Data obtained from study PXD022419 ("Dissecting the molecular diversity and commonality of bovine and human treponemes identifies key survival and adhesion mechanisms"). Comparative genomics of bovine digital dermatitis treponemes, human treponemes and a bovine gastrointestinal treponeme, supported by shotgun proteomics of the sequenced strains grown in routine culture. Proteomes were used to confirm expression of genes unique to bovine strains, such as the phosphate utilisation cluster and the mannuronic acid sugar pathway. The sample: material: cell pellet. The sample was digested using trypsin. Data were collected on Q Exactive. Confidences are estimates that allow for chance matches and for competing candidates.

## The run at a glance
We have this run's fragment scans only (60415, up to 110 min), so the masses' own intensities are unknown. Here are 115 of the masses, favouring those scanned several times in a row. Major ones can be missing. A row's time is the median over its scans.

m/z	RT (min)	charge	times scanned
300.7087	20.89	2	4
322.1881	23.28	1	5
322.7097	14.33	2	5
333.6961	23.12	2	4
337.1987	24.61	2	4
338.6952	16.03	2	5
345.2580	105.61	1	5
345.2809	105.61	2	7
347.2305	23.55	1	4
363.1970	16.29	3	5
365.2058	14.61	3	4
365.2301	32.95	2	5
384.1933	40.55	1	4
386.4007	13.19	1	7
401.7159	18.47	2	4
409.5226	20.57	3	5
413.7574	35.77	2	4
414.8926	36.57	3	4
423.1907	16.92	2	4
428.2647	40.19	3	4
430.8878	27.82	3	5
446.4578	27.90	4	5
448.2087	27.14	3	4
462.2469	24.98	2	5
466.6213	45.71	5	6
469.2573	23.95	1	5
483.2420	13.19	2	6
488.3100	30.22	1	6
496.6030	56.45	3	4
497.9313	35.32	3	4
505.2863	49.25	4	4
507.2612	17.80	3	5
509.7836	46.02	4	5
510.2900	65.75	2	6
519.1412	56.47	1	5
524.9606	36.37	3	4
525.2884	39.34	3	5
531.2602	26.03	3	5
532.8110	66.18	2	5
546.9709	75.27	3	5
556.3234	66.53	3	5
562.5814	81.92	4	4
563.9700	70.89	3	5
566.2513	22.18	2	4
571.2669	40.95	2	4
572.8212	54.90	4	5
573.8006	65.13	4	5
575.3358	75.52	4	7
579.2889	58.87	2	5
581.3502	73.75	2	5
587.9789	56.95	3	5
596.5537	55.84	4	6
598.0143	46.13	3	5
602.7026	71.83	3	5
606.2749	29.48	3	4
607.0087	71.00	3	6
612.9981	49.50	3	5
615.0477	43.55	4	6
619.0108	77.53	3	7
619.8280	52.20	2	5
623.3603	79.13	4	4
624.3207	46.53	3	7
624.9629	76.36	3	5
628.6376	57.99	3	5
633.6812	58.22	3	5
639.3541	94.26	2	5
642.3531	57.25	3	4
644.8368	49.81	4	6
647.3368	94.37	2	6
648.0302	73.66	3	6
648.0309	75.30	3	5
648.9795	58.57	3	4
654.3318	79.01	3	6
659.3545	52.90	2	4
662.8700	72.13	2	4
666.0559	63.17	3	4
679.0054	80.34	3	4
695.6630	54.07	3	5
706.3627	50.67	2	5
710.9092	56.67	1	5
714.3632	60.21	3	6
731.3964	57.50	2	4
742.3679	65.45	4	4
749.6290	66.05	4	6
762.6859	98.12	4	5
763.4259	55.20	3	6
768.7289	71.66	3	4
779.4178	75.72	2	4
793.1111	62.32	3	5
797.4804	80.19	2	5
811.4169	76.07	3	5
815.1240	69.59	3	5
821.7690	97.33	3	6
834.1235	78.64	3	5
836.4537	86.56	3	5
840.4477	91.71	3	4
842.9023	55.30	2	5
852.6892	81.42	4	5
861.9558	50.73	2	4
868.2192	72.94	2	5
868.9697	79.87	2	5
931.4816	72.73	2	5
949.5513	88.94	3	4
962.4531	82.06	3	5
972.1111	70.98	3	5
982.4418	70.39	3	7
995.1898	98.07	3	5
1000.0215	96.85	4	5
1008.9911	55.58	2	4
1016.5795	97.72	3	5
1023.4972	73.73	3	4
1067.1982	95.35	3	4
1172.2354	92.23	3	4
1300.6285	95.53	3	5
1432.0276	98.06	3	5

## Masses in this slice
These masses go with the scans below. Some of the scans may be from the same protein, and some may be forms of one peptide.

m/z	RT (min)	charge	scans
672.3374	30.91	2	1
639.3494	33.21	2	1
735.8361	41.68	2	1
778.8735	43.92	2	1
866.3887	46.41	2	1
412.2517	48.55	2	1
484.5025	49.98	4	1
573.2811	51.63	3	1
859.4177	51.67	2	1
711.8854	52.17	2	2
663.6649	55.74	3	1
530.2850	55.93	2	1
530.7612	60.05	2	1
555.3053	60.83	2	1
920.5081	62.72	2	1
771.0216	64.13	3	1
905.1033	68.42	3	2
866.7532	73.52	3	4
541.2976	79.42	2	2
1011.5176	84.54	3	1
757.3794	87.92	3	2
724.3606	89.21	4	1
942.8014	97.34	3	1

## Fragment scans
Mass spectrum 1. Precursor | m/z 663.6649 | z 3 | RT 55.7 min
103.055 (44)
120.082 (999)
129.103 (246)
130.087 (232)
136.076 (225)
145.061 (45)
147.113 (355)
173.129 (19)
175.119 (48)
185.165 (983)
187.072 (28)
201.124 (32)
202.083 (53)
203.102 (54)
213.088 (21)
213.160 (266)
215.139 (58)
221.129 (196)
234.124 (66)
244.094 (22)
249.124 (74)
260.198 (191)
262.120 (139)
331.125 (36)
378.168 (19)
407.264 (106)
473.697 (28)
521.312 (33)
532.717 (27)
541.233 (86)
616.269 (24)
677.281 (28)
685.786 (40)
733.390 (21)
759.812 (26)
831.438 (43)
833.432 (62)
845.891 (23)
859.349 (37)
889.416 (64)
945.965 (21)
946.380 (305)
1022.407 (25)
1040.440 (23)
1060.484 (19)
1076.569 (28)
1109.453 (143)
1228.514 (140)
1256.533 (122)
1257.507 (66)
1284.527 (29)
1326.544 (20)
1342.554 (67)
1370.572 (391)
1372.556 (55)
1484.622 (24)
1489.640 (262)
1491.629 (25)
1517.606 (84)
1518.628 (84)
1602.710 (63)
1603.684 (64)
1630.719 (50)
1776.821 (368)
Assignments:
| m/z | ion |
|---|---|
| 120.082 | immonium F |
| 129.103 | y1-18 |
| 130.087 | y1-17 |
| 136.076 | immonium Y |
| 145.061 | internal-SG |
| 147.113 | y1 |
| 173.129 | internal-LS-28 |
| 185.165 | a2 |
| 187.072 | internal-GE |
| 201.124 | internal-LS |
| 202.083 | internal-SGG |
| 213.160 | b2 |
| 234.124 | internal-FN-28 |
| 244.094 | internal-GGE |
| 260.198 | y2 |
| 262.120 | internal-FN |
| 331.125 | internal-SGGE |
| 407.264 | y3 |
| 521.312 | y4 |
| 831.438 | y6 |
| 1776.821 | y15 |
Proposed peptide: VLSGGETERNDYFNFLK (prob. 0.90)
Source protein: Oligopeptidase F (pepF, A0A0B7GXV6, Treponema phagedenis)

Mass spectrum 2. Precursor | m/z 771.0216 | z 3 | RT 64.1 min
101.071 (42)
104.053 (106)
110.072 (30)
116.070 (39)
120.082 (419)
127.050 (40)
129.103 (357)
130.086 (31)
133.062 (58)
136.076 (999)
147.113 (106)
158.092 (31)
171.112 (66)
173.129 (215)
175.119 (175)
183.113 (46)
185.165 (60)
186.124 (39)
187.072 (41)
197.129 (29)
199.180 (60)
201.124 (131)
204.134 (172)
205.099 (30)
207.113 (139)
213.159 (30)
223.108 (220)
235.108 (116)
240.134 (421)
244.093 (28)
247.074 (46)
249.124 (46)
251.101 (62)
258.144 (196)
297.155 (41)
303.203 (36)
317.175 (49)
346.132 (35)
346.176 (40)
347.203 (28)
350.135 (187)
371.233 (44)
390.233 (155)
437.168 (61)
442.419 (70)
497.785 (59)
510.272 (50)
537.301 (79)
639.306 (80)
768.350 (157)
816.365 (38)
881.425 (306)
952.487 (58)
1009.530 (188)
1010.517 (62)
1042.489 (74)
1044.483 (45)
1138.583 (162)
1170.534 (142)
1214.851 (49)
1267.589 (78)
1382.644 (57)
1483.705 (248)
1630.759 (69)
Assignments:
| m/z | ion |
|---|---|
| 104.053 | immonium M |
| 120.082 | immonium F |
| 136.076 | immonium Y |
| 158.092 | y1-17 |
| 173.129 | a2 |
| 175.119 | y1 |
| 183.113 | b2-18 |
| 187.072 | internal-AD |
| 201.124 | b2 |
| 207.113 | internal-YA-28 |
| 223.108 | internal-SY-28 |
| 235.108 | internal-YA |
| 240.134 | internal-EK-18 |
| 247.074 | internal-DM |
| 249.124 | internal-FT |
| 251.101 | internal-SY |
| 258.144 | internal-EK |
| 346.176 | b3-18 |
| 347.203 | y3 |
| 350.135 | internal-YAD |
| 437.168 | internal-SYAD |
| 510.272 | y4 |
| 639.306 | y5 |
| 768.350 | y6 |
| 881.425 | y7 |
| 1009.530 | y8 |
| 1138.583 | y9 |
| 1382.644 | y11 |
| 1483.705 | y12 |
| 1630.759 | y13 |
Proposed peptide: ISYADMFTDEEKIEEYTAR (prob. 0.99)
Source protein: N-6 DNA methylase (FUT82_08430, A0A0B7H098, Treponema phagedenis)

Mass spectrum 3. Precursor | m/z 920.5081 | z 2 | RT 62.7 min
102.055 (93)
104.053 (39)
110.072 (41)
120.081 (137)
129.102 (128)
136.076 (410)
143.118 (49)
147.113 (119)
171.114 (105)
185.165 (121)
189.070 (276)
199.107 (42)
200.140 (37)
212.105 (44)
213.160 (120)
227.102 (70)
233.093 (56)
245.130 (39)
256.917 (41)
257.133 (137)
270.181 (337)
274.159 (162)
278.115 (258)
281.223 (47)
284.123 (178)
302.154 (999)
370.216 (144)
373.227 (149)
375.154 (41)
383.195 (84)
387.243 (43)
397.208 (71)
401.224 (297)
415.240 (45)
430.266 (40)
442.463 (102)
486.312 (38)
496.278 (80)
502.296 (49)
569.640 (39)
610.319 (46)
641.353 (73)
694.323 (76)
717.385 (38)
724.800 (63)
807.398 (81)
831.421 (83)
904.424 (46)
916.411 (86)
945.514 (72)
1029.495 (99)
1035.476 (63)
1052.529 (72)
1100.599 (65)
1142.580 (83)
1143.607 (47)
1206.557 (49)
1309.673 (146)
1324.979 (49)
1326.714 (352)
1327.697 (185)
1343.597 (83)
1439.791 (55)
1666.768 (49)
Assignments:
| m/z | ion |
|---|---|
| 102.055 | immonium E |
| 104.053 | immonium M |
| 129.102 | y1-18 |
| 147.113 | y1 |
| 189.070 | b2 |
| 270.181 | internal-GIV |
| 274.159 | a3 |
| 284.123 | internal-PEG |
| 302.154 | b3 |
| 373.227 | a4 |
| 383.195 | internal-PEGV |
| 397.208 | internal-LPEG |
| 401.224 | b4 |
| 496.278 | internal-PEGVL |
| 502.296 | y4 |
| 610.319 | internal-PEGVLN |
| 717.385 | y6 |
| 831.421 | y7 |
| 1100.599 | y10 |
| 1309.673 | y12-17 |
| 1326.714 | y12 |
| 1439.791 | y13 |
Proposed peptide: MGIVLPEGVLNNTNLQK (prob. 0.99)
Source protein: N-6 DNA methylase (FUT82_08430, A0A0B7H098, Treponema phagedenis)

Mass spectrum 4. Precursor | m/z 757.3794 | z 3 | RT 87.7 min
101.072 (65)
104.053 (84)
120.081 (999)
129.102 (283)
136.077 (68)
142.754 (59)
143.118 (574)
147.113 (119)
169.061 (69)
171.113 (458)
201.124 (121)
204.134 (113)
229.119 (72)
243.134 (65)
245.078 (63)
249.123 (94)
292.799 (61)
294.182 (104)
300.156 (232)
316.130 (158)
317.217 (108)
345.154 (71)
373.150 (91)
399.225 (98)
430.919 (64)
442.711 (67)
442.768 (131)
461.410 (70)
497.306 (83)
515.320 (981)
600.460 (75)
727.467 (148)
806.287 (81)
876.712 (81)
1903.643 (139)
Assignments: none
Proposed peptide: no confident match
Seems to contain ions of: GLEVLIMSDEIDDIVIPTIGK, charge 3, m/z 757.41; its peaks: y1 147.113, b2 171.113, y2 204.134, b3 300.156, y3 317.217, b4 399.225, y5 515.320, y7 727.467

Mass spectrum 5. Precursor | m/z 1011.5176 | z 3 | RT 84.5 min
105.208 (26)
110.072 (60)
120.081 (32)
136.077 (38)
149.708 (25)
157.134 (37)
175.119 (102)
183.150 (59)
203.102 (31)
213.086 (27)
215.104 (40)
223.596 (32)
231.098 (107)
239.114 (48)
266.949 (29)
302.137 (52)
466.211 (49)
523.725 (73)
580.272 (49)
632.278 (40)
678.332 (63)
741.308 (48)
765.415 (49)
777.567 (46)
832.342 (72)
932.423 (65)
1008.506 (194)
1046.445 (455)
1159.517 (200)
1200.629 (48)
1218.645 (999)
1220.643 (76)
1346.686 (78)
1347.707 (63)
Assignments:
| m/z | ion |
|---|---|
| 110.072 | immonium H |
| 136.077 | immonium Y |
| 175.119 | y1 |
| 203.102 | internal-TE-28 |
| 213.086 | internal-TE-18 |
| 215.104 | internal-VD |
| 231.098 | internal-TE |
| 239.114 | b2 |
| 302.137 | internal-TEA |
| 466.211 | b8(2+) |
| 523.725 | b9(2+) |
| 580.272 | b10(2+) |
| 632.278 | b5 |
| 678.332 | b12-18(2+) |
| 765.415 | y6 |
| 832.342 | b7 |
| 1008.506 | y9 |
| 1046.445 | b9 |
| 1159.517 | b10 |
| 1200.629 | y11-18 |
| 1218.645 | y11 |
| 1346.686 | y12 |
Proposed peptide: HTEYTEAVDIITEALQPLGGEYVNTIR (prob. 0.90)
Source protein: Oligopeptidase F (pepF, A0A0B7GXV6, Treponema phagedenis)

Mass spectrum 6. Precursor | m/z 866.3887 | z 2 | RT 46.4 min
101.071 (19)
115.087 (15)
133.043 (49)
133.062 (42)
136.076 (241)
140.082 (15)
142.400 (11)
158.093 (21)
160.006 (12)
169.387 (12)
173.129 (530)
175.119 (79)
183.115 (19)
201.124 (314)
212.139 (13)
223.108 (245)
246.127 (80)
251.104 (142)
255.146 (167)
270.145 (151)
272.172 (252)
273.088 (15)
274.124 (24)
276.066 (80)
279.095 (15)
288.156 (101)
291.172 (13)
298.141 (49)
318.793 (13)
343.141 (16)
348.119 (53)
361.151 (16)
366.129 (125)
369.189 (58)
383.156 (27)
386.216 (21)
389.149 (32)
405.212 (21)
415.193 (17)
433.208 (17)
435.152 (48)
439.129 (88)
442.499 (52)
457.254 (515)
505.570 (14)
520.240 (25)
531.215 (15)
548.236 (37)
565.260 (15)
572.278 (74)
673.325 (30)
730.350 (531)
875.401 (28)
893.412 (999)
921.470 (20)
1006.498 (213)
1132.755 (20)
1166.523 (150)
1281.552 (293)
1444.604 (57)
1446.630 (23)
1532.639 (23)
Assignments:
| m/z | ion |
|---|---|
| 133.043 | immonium C(cam) |
| 136.076 | immonium Y |
| 158.093 | y1-17 |
| 173.129 | a2 |
| 175.119 | y1 |
| 183.115 | b2-18 |
| 201.124 | b2 |
| 223.108 | internal-SY-28 |
| 246.127 | internal-C[+57.0215]I-28 |
| 251.104 | internal-SY |
| 255.146 | y2-17 |
| 270.145 | b3-18 |
| 272.172 | y2 |
| 274.124 | internal-C[+57.0215]I |
| 276.066 | internal-DC[+57.0215] |
| 279.095 | internal-YD |
| 288.156 | b3 |
| 348.119 | internal-SYD-18 |
| 366.129 | internal-SYD |
| 369.189 | y3-17 |
| 386.216 | y3 |
| 389.149 | internal-DC[+57.0215]I |
| 433.208 | b4-18 |
| 439.129 | internal-YDC[+57.0215] |
| 457.254 | y4 |
| 548.236 | b5-18 |
| 572.278 | y5 |
| 673.325 | y6 |
| 730.350 | y7 |
| 875.401 | y8-18 |
| 893.412 | y8 |
| 1006.498 | y9 |
| 1166.523 | y10 |
| 1281.552 | y11 |
| 1444.604 | y12 |
Proposed peptide: SLSYDC[+57.0215]IYGTDANPR (prob. 0.99)
Source protein: N-6 DNA methylase (FUT82_08430, A0A0B7H098, Treponema phagedenis)

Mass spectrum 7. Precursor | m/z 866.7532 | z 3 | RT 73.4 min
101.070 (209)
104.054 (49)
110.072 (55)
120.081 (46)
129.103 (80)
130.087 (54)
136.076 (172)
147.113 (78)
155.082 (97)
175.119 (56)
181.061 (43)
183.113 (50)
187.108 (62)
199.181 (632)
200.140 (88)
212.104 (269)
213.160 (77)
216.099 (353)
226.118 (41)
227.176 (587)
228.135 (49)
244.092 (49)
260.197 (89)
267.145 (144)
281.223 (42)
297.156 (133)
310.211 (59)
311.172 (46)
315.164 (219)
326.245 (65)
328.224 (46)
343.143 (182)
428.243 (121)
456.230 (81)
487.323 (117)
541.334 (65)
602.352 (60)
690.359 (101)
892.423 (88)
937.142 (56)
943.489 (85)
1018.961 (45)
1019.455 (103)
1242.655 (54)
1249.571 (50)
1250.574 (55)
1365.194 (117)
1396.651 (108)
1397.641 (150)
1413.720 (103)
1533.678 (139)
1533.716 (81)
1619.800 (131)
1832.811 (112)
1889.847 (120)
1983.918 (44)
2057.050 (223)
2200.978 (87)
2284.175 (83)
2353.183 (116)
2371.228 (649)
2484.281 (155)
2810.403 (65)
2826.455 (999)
Assignments:
| m/z | ion |
|---|---|
| 104.054 | immonium M |
| 110.072 | immonium H |
| 120.081 | immonium F |
| 136.076 | immonium Y |
| 175.119 | y1 |
| 199.181 | a2 |
| 226.118 | internal-GPA |
| 227.176 | b2 |
| 310.211 | b3-18 |
| 328.224 | b3 |
| 690.359 | y5 |
| 892.423 | y7 |
| 1018.961 | y17(2+) |
| 1019.455 | y17(2+) iso1 |
| 1249.571 | y10 |
| 1250.574 | y10 iso1 |
| 1396.651 | y11 |
| 1533.716 | y12 |
| 1832.811 | y15 |
| 1889.847 | y16 |
Proposed peptide: LLTAYFGPAMHFEEVSDLEC[+57.0215]LR (prob. 0.99)
Source protein: Oligopeptidase F (pepF, A0A0B7GXV6, Treponema phagedenis)
Probably mixed in: ILVSQVPGGMLSNLENQLRDQGASDKIDQVLK, charge 4, m/z 867.22; its peaks: y1 147.113, y2 260.197, b3 326.245, y4 487.323, b5 541.334, y5 602.352, y18 2057.050, y20 2284.175, y21 2371.228, y26 2826.455

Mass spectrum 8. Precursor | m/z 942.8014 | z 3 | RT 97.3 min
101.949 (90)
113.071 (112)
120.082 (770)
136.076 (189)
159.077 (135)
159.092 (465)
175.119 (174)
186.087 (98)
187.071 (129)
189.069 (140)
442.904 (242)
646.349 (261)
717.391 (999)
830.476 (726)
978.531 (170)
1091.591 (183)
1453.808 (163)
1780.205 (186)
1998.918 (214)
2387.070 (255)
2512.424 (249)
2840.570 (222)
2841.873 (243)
Assignments: none
Proposed peptide: none found

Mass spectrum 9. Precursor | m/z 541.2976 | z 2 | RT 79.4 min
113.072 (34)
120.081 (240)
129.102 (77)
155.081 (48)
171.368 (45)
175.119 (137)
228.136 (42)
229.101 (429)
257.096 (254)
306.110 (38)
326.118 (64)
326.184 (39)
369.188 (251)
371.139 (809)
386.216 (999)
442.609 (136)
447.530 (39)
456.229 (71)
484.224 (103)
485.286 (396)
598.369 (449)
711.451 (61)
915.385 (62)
Assignments:
| m/z | ion |
|---|---|
| 155.081 | internal-PG |
| 175.119 | y1 |
| 228.136 | internal-LN |
| 229.101 | a2 |
| 257.096 | b2 |
| 369.188 | y4-17 |
| 371.139 | b3 |
| 386.216 | y4 |
| 456.229 | a4 |
| 484.224 | b4 |
| 485.286 | y5 |
| 598.369 | y6 |
| 711.451 | y7 |
Proposed peptide: C[+39.9949]LNLLVPGGR (prob. 0.75)
Source protein: N-6 DNA methylase (FUT82_08430, A0A0B7H098, Treponema phagedenis), if the peptide is right

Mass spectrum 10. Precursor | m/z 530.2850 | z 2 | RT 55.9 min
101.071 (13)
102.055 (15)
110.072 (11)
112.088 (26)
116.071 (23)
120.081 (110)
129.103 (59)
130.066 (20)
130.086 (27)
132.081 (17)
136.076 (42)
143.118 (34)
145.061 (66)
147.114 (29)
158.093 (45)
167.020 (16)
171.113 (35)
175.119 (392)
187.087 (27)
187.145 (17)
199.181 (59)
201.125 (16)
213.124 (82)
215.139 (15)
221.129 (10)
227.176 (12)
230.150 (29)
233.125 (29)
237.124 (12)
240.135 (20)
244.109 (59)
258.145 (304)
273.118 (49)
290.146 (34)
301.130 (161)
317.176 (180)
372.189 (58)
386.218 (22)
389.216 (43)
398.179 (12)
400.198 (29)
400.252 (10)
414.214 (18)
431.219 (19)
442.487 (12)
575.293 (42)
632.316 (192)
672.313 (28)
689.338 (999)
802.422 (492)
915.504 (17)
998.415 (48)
Assignments:
| m/z | ion |
|---|---|
| 112.088 | immonium R-17 |
| 143.118 | internal-GL-28 |
| 145.061 | b2 |
| 158.093 | y1-17 |
| 171.113 | internal-GL |
| 175.119 | y1 |
| 199.181 | internal-LL-28 |
| 227.176 | internal-LL |
| 230.150 | a3 |
| 240.135 | b3-18 |
| 244.109 | internal-GW |
| 258.145 | b3 |
| 273.118 | y2-17 |
| 290.146 | y2 |
| 301.130 | internal-GGW |
| 372.189 | y3-17 |
| 389.216 | y3 |
| 400.198 | internal-GGWV |
| 414.214 | internal-LGGW |
| 575.293 | y4 |
| 632.316 | y5 |
| 672.313 | y6-17 |
| 689.338 | y6 |
| 802.422 | y7 |
| 915.504 | y8 |
Proposed peptide: SGLLGGWVDR (prob. 0.99)
Source protein: Oligopeptidase F (pepF, A0A0B7GXV6, Treponema phagedenis)

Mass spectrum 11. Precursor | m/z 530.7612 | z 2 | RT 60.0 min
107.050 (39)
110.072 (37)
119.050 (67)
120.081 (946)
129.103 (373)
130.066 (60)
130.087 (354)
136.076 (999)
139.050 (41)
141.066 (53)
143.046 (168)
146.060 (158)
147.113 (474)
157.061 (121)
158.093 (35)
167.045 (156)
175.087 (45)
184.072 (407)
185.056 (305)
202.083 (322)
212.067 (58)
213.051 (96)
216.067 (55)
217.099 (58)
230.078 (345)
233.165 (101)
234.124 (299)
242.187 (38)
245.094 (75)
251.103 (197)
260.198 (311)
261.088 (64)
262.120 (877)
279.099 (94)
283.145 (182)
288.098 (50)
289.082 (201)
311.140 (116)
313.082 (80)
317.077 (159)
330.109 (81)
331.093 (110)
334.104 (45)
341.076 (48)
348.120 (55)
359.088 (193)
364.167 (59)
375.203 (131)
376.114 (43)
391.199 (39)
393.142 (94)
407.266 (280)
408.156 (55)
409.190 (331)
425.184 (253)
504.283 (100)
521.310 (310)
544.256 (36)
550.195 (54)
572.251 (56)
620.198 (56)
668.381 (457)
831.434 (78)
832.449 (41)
Relative to scan 1, this peptide measures about 928.47 Da lighter. Recurring here: that scan's y1, y2, y3, y4 and y6.
Assignments:
| m/z | ion |
|---|---|
| 120.081 | immonium F |
| 129.103 | y1-18 |
| 130.087 | y1-17 |
| 136.076 | immonium Y |
| 147.113 | y1 |
| 202.083 | a2 |
| 212.067 | b2-18 |
| 213.051 | b2-17 |
| 230.078 | b2 |
| 234.124 | internal-FN-28 |
| 242.187 | y2-18 |
| 251.103 | internal-DY-28 |
| 260.198 | y2 |
| 262.120 | internal-FN |
| 279.099 | internal-DY |
| 283.145 | internal-YF-28 |
| 311.140 | internal-YF |
| 375.203 | internal-NFL |
| 376.114 | b3-17 |
| 393.142 | b3 |
| 407.266 | y3 |
| 409.190 | internal-FNF |
| 425.184 | internal-YFN |
| 504.283 | y4-17 |
| 521.310 | y4 |
| 572.251 | internal-YFNF |
| 668.381 | y5 |
| 831.434 | y6 |
Proposed peptide: NDYFNFLK (prob. 0.99)
Source protein: Oligopeptidase F (pepF, A0A0B7GXV6, Treponema phagedenis)

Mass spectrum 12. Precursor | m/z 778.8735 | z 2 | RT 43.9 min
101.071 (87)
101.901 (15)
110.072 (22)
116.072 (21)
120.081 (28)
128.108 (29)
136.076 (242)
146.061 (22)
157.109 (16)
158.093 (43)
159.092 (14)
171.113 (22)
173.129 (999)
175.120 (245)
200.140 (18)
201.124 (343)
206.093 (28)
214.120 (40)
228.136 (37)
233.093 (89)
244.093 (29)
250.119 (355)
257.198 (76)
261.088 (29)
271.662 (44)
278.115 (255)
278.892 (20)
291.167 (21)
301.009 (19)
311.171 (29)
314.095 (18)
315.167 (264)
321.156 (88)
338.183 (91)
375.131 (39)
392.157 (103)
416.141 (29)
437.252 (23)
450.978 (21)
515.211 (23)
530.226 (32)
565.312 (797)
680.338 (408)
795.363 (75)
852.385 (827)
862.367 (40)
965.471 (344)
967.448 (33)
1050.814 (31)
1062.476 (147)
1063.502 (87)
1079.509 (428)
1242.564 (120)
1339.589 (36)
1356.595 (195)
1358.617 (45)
Assignments:
| m/z | ion |
|---|---|
| 136.076 | immonium Y |
| 157.109 | y1-18 |
| 158.093 | y1-17 |
| 171.113 | internal-LG |
| 173.129 | a2 |
| 175.120 | y1 |
| 200.140 | internal-NL-28 |
| 201.124 | b2 |
| 214.120 | internal-VN |
| 228.136 | internal-NL |
| 244.093 | internal-DGA |
| 250.119 | internal-NY-28 |
| 278.115 | internal-NY |
| 315.167 | b3 |
| 321.156 | y2-17 |
| 338.183 | y2 |
| 392.157 | internal-NYN |
| 437.252 | y3 |
| 565.312 | y5 |
| 680.338 | y6 |
| 795.363 | y7 |
| 852.385 | y8 |
| 965.471 | y9 |
| 1062.476 | y10-17 |
| 1079.509 | y10 |
| 1339.589 | y12-17 |
Proposed peptide: TVNYNLGDDGAVYR (prob. 0.99)
Source protein: N-6 DNA methylase (FUT82_08430, A0A0B7H098, Treponema phagedenis)

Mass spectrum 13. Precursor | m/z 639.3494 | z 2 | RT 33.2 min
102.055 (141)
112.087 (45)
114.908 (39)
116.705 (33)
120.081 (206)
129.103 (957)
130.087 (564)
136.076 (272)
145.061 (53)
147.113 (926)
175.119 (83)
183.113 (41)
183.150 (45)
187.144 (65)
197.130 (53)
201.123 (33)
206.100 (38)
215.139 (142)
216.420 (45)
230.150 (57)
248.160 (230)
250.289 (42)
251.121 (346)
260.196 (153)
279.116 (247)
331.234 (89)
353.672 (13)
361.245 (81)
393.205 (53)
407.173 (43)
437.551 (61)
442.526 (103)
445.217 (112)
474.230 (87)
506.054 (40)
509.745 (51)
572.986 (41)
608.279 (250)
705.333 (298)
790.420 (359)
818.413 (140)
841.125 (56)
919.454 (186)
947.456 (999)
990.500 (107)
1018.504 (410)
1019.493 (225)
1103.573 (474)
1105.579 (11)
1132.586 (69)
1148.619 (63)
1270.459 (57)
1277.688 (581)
Assignments:
| m/z | ion |
|---|---|
| 102.055 | immonium E |
| 112.087 | immonium R-17 |
| 129.103 | y1-18 |
| 130.087 | y1-17 |
| 136.076 | immonium Y |
| 145.061 | b2 |
| 147.113 | y1 |
| 260.196 | y2 |
| 331.234 | y3 |
| 445.217 | b5 |
| 474.230 | b9(2+) |
| 509.745 | b10(2+) |
| 608.279 | b6 |
| 705.333 | b7 |
| 790.420 | a8 |
| 818.413 | b8 |
| 947.456 | b9 |
| 990.500 | a10 |
| 1018.504 | b10 |
| 1277.688 | prec |
Proposed peptide: SGGSRYPIEALK (prob. 0.99)
Source protein: Oligopeptidase F (pepF, A0A0B7GXV6, Treponema phagedenis)

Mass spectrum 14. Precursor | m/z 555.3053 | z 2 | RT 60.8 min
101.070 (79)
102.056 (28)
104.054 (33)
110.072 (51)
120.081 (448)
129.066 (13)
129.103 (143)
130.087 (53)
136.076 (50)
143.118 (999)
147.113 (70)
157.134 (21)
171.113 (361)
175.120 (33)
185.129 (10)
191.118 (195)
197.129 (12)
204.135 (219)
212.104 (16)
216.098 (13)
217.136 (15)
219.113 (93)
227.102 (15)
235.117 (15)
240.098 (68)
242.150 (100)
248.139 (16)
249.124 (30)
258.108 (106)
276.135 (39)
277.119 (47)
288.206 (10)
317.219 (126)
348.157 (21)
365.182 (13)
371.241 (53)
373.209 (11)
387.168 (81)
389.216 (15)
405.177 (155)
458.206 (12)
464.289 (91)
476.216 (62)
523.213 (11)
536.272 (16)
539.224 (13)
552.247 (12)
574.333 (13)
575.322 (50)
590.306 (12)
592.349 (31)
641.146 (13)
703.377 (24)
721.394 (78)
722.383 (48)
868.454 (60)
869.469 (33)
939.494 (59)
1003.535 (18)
Assignments:
| m/z | ion |
|---|---|
| 101.070 | immonium Q |
| 102.056 | immonium E |
| 120.081 | immonium F |
| 129.103 | y1-18 |
| 130.087 | y1-17 |
| 143.118 | a2 |
| 147.113 | y1 |
| 157.134 | internal-IA-28 |
| 171.113 | b2 |
| 185.129 | internal-IA |
| 191.118 | internal-AF-28 |
| 204.135 | y2 |
| 219.113 | internal-AF |
| 240.098 | internal-EQ-18 |
| 242.150 | b3 |
| 248.139 | internal-QF-28 |
| 249.124 | internal-FE-28 |
| 258.108 | internal-EQ |
| 276.135 | internal-QF |
| 277.119 | internal-FE |
| 317.219 | y3 |
| 348.157 | internal-AFE |
| 387.168 | internal-FEQ-18 |
| 389.216 | b4 |
| 405.177 | internal-FEQ |
| 464.289 | y4 |
| 476.216 | internal-AFEQ |
| 552.247 | internal-FEQF |
| 575.322 | y5-17 |
| 592.349 | y5 |
| 703.377 | y6-18 |
| 721.394 | y6 |
| 868.454 | y7 |
| 939.494 | y8 |
Proposed peptide: GIAFEQFLGK (prob. 0.99)
Source protein: N-6 DNA methylase (FUT82_08430, A0A0B7H098, Treponema phagedenis)

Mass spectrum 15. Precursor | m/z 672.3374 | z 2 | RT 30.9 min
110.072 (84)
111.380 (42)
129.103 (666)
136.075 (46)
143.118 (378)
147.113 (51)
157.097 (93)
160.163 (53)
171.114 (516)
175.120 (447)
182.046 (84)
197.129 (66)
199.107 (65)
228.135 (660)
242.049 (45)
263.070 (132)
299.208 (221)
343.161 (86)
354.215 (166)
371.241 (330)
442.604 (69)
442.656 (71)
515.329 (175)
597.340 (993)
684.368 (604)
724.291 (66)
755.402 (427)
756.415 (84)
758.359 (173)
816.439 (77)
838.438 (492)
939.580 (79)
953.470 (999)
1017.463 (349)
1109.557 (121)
Assignments:
| m/z | ion |
|---|---|
| 129.103 | internal-GV-28 |
| 143.118 | a2 |
| 157.097 | internal-GV |
| 171.114 | b2 |
| 175.120 | y1 |
| 197.129 | internal-PV |
| 228.135 | b3 |
| 263.070 | internal-DM[+15.9949] |
| 343.161 | internal-AGVD |
| 354.215 | y3-17 |
| 371.241 | y3 |
| 597.340 | y5 |
| 684.368 | y6 |
| 755.402 | y7 |
| 838.438 | y8-64 |
| 953.470 | y9-64 |
| 1017.463 | y9 |
| 1109.557 | y11-64 |
Proposed peptide: VAGVDM[+15.9949]ASPEPVR (prob. 0.99)
Source protein: Oligopeptidase F (pepF, A0A0B7GXV6, Treponema phagedenis)

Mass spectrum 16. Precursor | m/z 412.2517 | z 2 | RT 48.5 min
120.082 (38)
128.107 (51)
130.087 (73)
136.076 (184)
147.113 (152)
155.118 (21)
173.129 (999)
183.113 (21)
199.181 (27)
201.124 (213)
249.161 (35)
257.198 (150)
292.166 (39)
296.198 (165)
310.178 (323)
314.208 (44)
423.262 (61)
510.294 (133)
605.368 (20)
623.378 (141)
Assignments:
| m/z | ion |
|---|---|
| 130.087 | y1-17 |
| 136.076 | immonium Y |
| 147.113 | y1 |
| 173.129 | a2 |
| 183.113 | b2-18 |
| 201.124 | b2 |
| 292.166 | y2-18 |
| 296.198 | b3-18 |
| 310.178 | y2 |
| 314.208 | b3 |
| 423.262 | y3 |
| 510.294 | y4 |
| 605.368 | y5-18 |
| 623.378 | y5 |
Proposed peptide: SLLSLYK (prob. 0.90)
Source protein: N-6 DNA methylase (FUT82_08430, A0A0B7H098, Treponema phagedenis)

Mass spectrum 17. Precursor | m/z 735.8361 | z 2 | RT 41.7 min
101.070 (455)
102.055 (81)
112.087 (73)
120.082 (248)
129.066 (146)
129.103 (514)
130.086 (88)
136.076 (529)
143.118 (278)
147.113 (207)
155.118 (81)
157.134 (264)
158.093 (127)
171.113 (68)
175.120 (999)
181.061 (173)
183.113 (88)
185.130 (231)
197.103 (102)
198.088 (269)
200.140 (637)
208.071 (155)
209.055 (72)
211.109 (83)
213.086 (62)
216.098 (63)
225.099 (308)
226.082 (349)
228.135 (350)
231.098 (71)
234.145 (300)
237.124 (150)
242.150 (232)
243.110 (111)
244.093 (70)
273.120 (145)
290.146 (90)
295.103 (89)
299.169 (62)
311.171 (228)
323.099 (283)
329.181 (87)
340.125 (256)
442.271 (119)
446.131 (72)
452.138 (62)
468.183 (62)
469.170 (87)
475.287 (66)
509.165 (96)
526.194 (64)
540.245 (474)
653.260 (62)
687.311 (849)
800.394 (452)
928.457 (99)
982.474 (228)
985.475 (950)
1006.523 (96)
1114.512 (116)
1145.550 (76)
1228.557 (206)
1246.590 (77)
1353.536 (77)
Assignments:
| m/z | ion |
|---|---|
| 101.070 | a1 |
| 102.055 | immonium E |
| 112.087 | immonium R-17 |
| 120.082 | immonium F |
| 136.076 | immonium Y |
| 158.093 | y1-17 |
| 175.120 | y1 |
| 216.098 | internal-NE-28 |
| 225.099 | b2-18 |
| 226.082 | b2-17 |
| 242.150 | internal-QI |
| 243.110 | b2 |
| 244.093 | internal-NE |
| 273.120 | y2-17 |
| 290.146 | y2 |
| 299.169 | internal-GQI |
| 340.125 | b3-17 |
| 468.183 | b4-18 |
| 469.170 | b4-17 |
| 526.194 | b5-17 |
| 540.245 | y4 |
| 653.260 | b6-18 |
| 687.311 | y5 |
| 800.394 | y6 |
| 928.457 | y7 |
| 985.475 | y8 |
| 1114.512 | y9 |
| 1228.557 | y10 |
Proposed peptide: QNNEGQIFSYDR (prob. 0.99)
Source protein: N-6 DNA methylase (FUT82_08430, A0A0B7H098, Treponema phagedenis)

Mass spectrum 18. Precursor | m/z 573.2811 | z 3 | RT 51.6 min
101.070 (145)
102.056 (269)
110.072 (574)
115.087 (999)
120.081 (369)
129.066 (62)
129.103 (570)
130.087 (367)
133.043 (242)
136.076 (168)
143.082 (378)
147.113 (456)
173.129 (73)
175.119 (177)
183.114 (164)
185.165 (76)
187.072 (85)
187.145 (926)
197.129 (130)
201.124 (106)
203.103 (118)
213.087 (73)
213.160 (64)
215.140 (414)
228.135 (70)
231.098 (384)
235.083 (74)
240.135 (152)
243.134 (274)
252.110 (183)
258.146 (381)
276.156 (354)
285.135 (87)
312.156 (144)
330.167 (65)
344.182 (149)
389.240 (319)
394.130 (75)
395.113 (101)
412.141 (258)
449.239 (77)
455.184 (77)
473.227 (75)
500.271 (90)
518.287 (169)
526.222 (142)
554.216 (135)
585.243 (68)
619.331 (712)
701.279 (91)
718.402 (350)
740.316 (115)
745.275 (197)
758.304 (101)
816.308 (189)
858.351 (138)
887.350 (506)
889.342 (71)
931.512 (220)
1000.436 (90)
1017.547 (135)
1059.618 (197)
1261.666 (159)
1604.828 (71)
Assignments:
| m/z | ion |
|---|---|
| 102.056 | immonium E |
| 110.072 | immonium H |
| 115.087 | a2 |
| 120.081 | immonium F |
| 129.103 | y1-18 |
| 130.087 | y1-17 |
| 133.043 | immonium C(cam) |
| 143.082 | b2 |
| 147.113 | y1 |
| 173.129 | internal-VT-28 |
| 183.114 | internal-VT-18 |
| 185.165 | internal-IV-28 |
| 187.072 | internal-GE |
| 201.124 | internal-VT |
| 203.103 | internal-TE-28 |
| 213.087 | internal-TE-18 |
| 213.160 | internal-IV |
| 215.140 | internal-EI-28 |
| 231.098 | internal-TE |
| 243.134 | internal-EI |
| 252.110 | internal-NH |
| 258.146 | y2-18 |
| 276.156 | y2 |
| 285.135 | internal-HF |
| 312.156 | internal-VTE-18 |
| 330.167 | internal-VTE |
| 344.182 | internal-TEL |
| 389.240 | y3 |
| 412.141 | internal-C[+57.0215]NH |
| 473.227 | internal-TELE |
| 500.271 | y4-18 |
| 518.287 | y4 |
| 526.222 | a5 |
| 554.216 | b5 |
| 619.331 | y5 |
| 701.279 | b6 |
| 718.402 | y6 |
| 758.304 | b7 |
| 887.350 | b8 |
| 1000.436 | b9 |
| 1017.547 | y9 |
Proposed peptide: AAC[+57.0215]NHFGEIVTELEK (prob. 0.99)
Source protein: Oligopeptidase F (pepF, A0A0B7GXV6, Treponema phagedenis)

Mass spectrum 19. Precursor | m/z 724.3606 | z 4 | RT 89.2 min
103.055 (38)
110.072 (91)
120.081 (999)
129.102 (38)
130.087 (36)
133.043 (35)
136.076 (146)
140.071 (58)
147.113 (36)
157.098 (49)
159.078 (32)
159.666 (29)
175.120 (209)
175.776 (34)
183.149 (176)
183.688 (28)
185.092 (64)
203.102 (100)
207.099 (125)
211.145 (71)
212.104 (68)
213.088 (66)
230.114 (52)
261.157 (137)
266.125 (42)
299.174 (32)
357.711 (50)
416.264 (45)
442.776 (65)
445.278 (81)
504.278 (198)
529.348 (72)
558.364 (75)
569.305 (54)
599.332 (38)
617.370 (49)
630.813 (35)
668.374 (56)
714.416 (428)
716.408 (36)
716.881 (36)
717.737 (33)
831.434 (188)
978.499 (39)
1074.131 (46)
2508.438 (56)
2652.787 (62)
Assignments:
| m/z | ion |
|---|---|
| 110.072 | immonium H |
| 120.081 | immonium F |
| 159.078 | internal-GT |
| 175.120 | y1 |
| 183.149 | internal-PL-28 |
| 211.145 | internal-PL |
| 212.104 | b2-18 |
| 213.088 | b2-17 |
| 230.114 | b2 |
| 266.125 | internal-HQ |
| 357.711 | y6(2+) |
| 504.278 | y4 |
| 617.370 | y5 |
| 714.416 | y6 |
Proposed peptide: QTMFAEFEMITHQLVESGTPLTLDR (prob. 0.60)
Source protein: Oligopeptidase F (pepF, A0A0B7GXV6, Treponema phagedenis), if the peptide is right

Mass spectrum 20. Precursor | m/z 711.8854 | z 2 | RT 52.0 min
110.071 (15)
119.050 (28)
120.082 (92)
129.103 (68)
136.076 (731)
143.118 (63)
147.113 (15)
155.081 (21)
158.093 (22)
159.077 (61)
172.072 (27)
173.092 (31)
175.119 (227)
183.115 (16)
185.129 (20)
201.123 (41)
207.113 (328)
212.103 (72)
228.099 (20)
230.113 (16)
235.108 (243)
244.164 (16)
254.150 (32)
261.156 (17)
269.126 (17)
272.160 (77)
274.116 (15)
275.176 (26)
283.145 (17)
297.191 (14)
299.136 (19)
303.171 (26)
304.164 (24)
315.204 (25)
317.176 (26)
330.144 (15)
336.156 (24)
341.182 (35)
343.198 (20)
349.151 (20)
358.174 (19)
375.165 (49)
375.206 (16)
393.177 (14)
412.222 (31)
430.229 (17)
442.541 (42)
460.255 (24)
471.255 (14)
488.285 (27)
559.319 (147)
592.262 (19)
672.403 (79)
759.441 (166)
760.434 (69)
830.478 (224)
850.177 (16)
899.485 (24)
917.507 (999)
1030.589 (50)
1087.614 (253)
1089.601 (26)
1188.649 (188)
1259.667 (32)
Assignments:
| m/z | ion |
|---|---|
| 136.076 | immonium Y |
| 155.081 | internal-AT-18 |
| 158.093 | y1-17 |
| 159.077 | internal-TG |
| 173.092 | internal-AT |
| 175.119 | y1 |
| 183.115 | internal-IS-18 |
| 185.129 | internal-LA |
| 201.123 | internal-IS |
| 207.113 | a2 |
| 212.103 | internal-ATG-18 |
| 230.113 | internal-ATG |
| 235.108 | b2 |
| 254.150 | internal-TGI-18 |
| 272.160 | internal-TGI |
| 304.164 | y2 |
| 336.156 | b3 |
| 343.198 | internal-ATGI |
| 358.174 | y3-17 |
| 375.165 | b4-18 |
| 375.206 | y3 |
| 393.177 | b4 |
| 471.255 | y4-17 |
| 488.285 | y4 |
| 559.319 | y5 |
| 672.403 | y6 |
| 759.441 | y7 |
| 830.478 | y8 |
| 899.485 | y9-18 |
| 917.507 | y9 |
| 1030.589 | y10 |
| 1087.614 | y11 |
| 1188.649 | y12 |
Proposed peptide: YATGISASLALAER (prob. 0.99)
Source protein: Oligopeptidase F (pepF, A0A0B7GXV6, Treponema phagedenis)

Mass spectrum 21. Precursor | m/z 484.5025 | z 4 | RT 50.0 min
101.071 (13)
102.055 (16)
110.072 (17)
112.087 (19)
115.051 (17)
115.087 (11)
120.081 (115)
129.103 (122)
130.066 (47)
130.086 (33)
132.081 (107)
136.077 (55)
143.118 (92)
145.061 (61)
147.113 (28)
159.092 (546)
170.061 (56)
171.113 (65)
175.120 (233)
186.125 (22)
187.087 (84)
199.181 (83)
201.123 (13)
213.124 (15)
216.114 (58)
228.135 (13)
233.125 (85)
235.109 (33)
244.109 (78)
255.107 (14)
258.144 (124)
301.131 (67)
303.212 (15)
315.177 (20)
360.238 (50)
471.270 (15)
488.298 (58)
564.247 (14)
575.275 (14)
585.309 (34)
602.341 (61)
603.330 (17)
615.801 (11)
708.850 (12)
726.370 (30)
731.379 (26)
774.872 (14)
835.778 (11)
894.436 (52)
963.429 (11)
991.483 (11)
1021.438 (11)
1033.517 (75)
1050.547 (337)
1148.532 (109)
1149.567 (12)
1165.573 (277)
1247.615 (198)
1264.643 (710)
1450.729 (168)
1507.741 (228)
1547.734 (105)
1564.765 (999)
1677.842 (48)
Compared with scan 10, the neutral mass is about 875.43 Da heavier. Recurring here: scan 10's b2, b3 and y1. Moved by the same mass: that scan's y2 to 1165.573 (y9 here), y3 to 1264.643 (y10 here), y4 to 1450.729 (y11 here), y5 to 1507.741 (y12 here), y6 to 1564.765 (y13 here).
Assignments:
| m/z | ion |
|---|---|
| 101.071 | immonium Q |
| 102.055 | immonium E |
| 112.087 | immonium R-17 |
| 115.051 | internal-GG |
| 136.077 | immonium Y |
| 143.118 | internal-GL-28 |
| 145.061 | b2 |
| 159.092 | immonium W |
| 171.113 | internal-GL |
| 175.120 | y1 |
| 186.125 | internal-GK |
| 216.114 | internal-GW-28 |
| 228.135 | internal-LGG |
| 244.109 | internal-GW |
| 258.144 | b3 |
| 301.131 | internal-GGW |
| 303.212 | y2 |
| 360.238 | y3 |
| 471.270 | y4-17 |
| 488.298 | y4 |
| 564.247 | internal-DRYE |
| 585.309 | y5-17 |
| 602.341 | y5 |
| 731.379 | y6 |
| 894.436 | y7 |
| 1033.517 | y8-17 |
| 1050.547 | y8 |
| 1148.532 | y9-17 |
| 1165.573 | y9 |
| 1247.615 | y10-17 |
| 1264.643 | y10 |
| 1450.729 | y11 |
| 1507.741 | y12 |
| 1547.734 | y13-17 |
| 1564.765 | y13 |
| 1677.842 | y14 |
Proposed peptide: SGLLGGWVDRYENQGKR (prob. 0.99)
Source protein: Oligopeptidase F (pepF, A0A0B7GXV6, Treponema phagedenis)

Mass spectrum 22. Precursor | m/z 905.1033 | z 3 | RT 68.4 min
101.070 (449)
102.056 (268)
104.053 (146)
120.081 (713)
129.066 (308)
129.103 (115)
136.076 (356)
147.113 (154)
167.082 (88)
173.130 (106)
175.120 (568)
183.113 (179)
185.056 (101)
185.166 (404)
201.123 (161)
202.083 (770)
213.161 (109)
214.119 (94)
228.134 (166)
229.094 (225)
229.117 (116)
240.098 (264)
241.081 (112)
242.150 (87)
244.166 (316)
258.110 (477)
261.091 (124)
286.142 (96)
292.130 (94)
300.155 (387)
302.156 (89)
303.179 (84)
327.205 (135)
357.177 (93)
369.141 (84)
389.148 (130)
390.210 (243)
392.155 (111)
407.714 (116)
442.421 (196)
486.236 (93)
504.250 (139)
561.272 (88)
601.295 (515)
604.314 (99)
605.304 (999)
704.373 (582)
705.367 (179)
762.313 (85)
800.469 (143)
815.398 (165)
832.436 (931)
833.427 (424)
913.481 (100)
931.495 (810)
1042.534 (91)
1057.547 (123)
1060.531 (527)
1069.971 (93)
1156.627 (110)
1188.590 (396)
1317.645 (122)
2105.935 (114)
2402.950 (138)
Assignments:
| m/z | ion |
|---|---|
| 101.070 | immonium Q |
| 102.056 | immonium E |
| 104.053 | immonium M |
| 120.081 | immonium F |
| 136.076 | immonium Y |
| 173.130 | internal-SL-28 |
| 175.120 | y1 |
| 183.113 | internal-SL-18 |
| 185.166 | a2 |
| 201.123 | internal-SL |
| 202.083 | internal-NS |
| 213.161 | b2 |
| 214.119 | internal-VN |
| 228.134 | internal-VQ |
| 229.094 | internal-NN |
| 240.098 | internal-EQ-18 |
| 258.110 | internal-EQ |
| 261.091 | internal-ME |
| 292.130 | internal-GFS |
| 303.179 | y2 |
| 327.205 | b3 |
| 357.177 | internal-QEV |
| 389.148 | internal-EQM |
| 390.210 | y3 |
| 392.155 | internal-NNY |
| 407.714 | y7-18(2+) |
| 486.236 | y4-18 |
| 504.250 | y4 |
| 604.314 | b5 |
| 605.304 | y5 |
| 704.373 | y6 |
| 815.398 | y7-17 |
| 832.436 | y7 |
| 913.481 | y8-18 |
| 931.495 | y8 |
| 1042.534 | y9-18 |
| 1060.531 | y9 |
| 1188.590 | y10 |
| 1317.645 | y11 |
Proposed peptide: LVNNYGFSLEQMEQEVQVTNSQR (prob. 0.99)
Source protein: N-6 DNA methylase (FUT82_08430, A0A0B7H098, Treponema phagedenis)

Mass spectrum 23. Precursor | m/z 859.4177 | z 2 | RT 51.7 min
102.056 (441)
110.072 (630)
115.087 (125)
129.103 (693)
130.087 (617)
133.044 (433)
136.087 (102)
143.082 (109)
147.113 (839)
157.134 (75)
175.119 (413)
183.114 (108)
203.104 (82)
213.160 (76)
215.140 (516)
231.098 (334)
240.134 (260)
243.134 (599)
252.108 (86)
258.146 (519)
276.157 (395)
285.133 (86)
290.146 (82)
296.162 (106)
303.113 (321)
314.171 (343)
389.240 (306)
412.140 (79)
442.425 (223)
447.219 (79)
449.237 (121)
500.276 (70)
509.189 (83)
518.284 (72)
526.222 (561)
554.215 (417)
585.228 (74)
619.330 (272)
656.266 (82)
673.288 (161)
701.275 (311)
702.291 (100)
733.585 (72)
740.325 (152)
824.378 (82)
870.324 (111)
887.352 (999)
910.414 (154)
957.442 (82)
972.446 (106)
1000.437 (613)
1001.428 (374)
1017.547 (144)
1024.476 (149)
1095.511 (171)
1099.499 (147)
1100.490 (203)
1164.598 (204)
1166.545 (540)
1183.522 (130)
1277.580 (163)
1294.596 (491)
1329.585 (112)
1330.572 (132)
The same neutral mass as scan 18, at another charge and at about the same time. Recurring here: scan 18's b8, b9, y1, y2, y3, y4, y5 and y9.
Assignments:
| m/z | ion |
|---|---|
| 102.056 | immonium E |
| 110.072 | immonium H |
| 115.087 | a2 |
| 129.103 | y1-18 |
| 130.087 | y1-17 |
| 133.044 | immonium C(cam) |
| 143.082 | b2 |
| 147.113 | y1 |
| 203.104 | internal-TE-28 |
| 213.160 | internal-IV |
| 215.140 | internal-EI-28 |
| 231.098 | internal-TE |
| 243.134 | internal-EI |
| 252.108 | internal-NH |
| 258.146 | y2-18 |
| 276.157 | y2 |
| 285.133 | internal-HF |
| 303.113 | b3 |
| 389.240 | y3 |
| 412.140 | internal-C[+57.0215]NH |
| 500.276 | y4-18 |
| 518.284 | y4 |
| 526.222 | a5 |
| 554.215 | b5 |
| 619.330 | y5 |
| 673.288 | a6 |
| 701.275 | b6 |
| 870.324 | b8-17 |
| 887.352 | b8 |
| 1000.437 | b9 |
| 1017.547 | y9 |
| 1099.499 | b10 |
| 1183.522 | b11-17 |
| 1329.585 | b12 |
Proposed peptide: AAC[+57.0215]NHFGEIVTELEK (prob. 0.99)
Source protein: Oligopeptidase F (pepF, A0A0B7GXV6, Treponema phagedenis)

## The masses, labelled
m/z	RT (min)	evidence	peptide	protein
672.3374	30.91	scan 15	VAGVDM[+15.9949]ASPEPVR	pepF
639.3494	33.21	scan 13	SGGSRYPIEALK	pepF
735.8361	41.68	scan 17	QNNEGQIFSYDR	N-6 DNA methylase (A0A0B7H098)
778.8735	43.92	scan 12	TVNYNLGDDGAVYR	N-6 DNA methylase (A0A0B7H098)
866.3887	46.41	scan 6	SLSYDC[+57.0215]IYGTDANPR	N-6 DNA methylase (A0A0B7H098)
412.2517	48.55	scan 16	SLLSLYK	N-6 DNA methylase (A0A0B7H098)
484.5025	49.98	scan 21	SGLLGGWVDRYENQGKR	pepF
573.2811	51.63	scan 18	AAC[+57.0215]NHFGEIVTELEK	pepF
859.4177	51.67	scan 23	AAC[+57.0215]NHFGEIVTELEK	pepF
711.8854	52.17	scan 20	YATGISASLALAER	pepF
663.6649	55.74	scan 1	VLSGGETERNDYFNFLK	pepF
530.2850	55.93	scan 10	SGLLGGWVDR	pepF
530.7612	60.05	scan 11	NDYFNFLK	pepF
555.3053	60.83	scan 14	GIAFEQFLGK	N-6 DNA methylase (A0A0B7H098)
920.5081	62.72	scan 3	MGIVLPEGVLNNTNLQK	N-6 DNA methylase (A0A0B7H098)
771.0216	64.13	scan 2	ISYADMFTDEEKIEEYTAR	N-6 DNA methylase (A0A0B7H098)
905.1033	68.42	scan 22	LVNNYGFSLEQMEQEVQVTNSQR	N-6 DNA methylase (A0A0B7H098)
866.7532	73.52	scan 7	LLTAYFGPAMHFEEVSDLEC[+57.0215]LR	pepF
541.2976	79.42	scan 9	C[+39.9949]LNLLVPGGR (uncertain)	N-6 DNA methylase (A0A0B7H098), if the peptide is right
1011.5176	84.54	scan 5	HTEYTEAVDIITEALQPLGGEYVNTIR	pepF
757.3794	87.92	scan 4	not assigned	-
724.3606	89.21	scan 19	QTMFAEFEMITHQLVESGTPLTLDR (uncertain)	pepF, if the peptide is right
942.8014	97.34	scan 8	not assigned	-

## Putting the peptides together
- Scans 1, 5, 7, 10, 11, 13, 15, 18, 20, 21 and 23: 10 peptides of Oligopeptidase F (pepF, A0A0B7GXV6, Treponema phagedenis). These scans cover residues 323-366, 500-521 and 534-604 of its 610 residues. Scan 19 may belong here too.
- Scans 2, 3, 6, 12, 14, 16, 17 and 22: 8 peptides of N-6 DNA methylase (FUT82_08430, A0A0B7H098, Treponema phagedenis). These scans cover residues 35-57, 208-219, 294-303, 413-427, 482-500, 519-525, 549-565 and 725-738 of its 757 residues. Scan 9 may belong here too.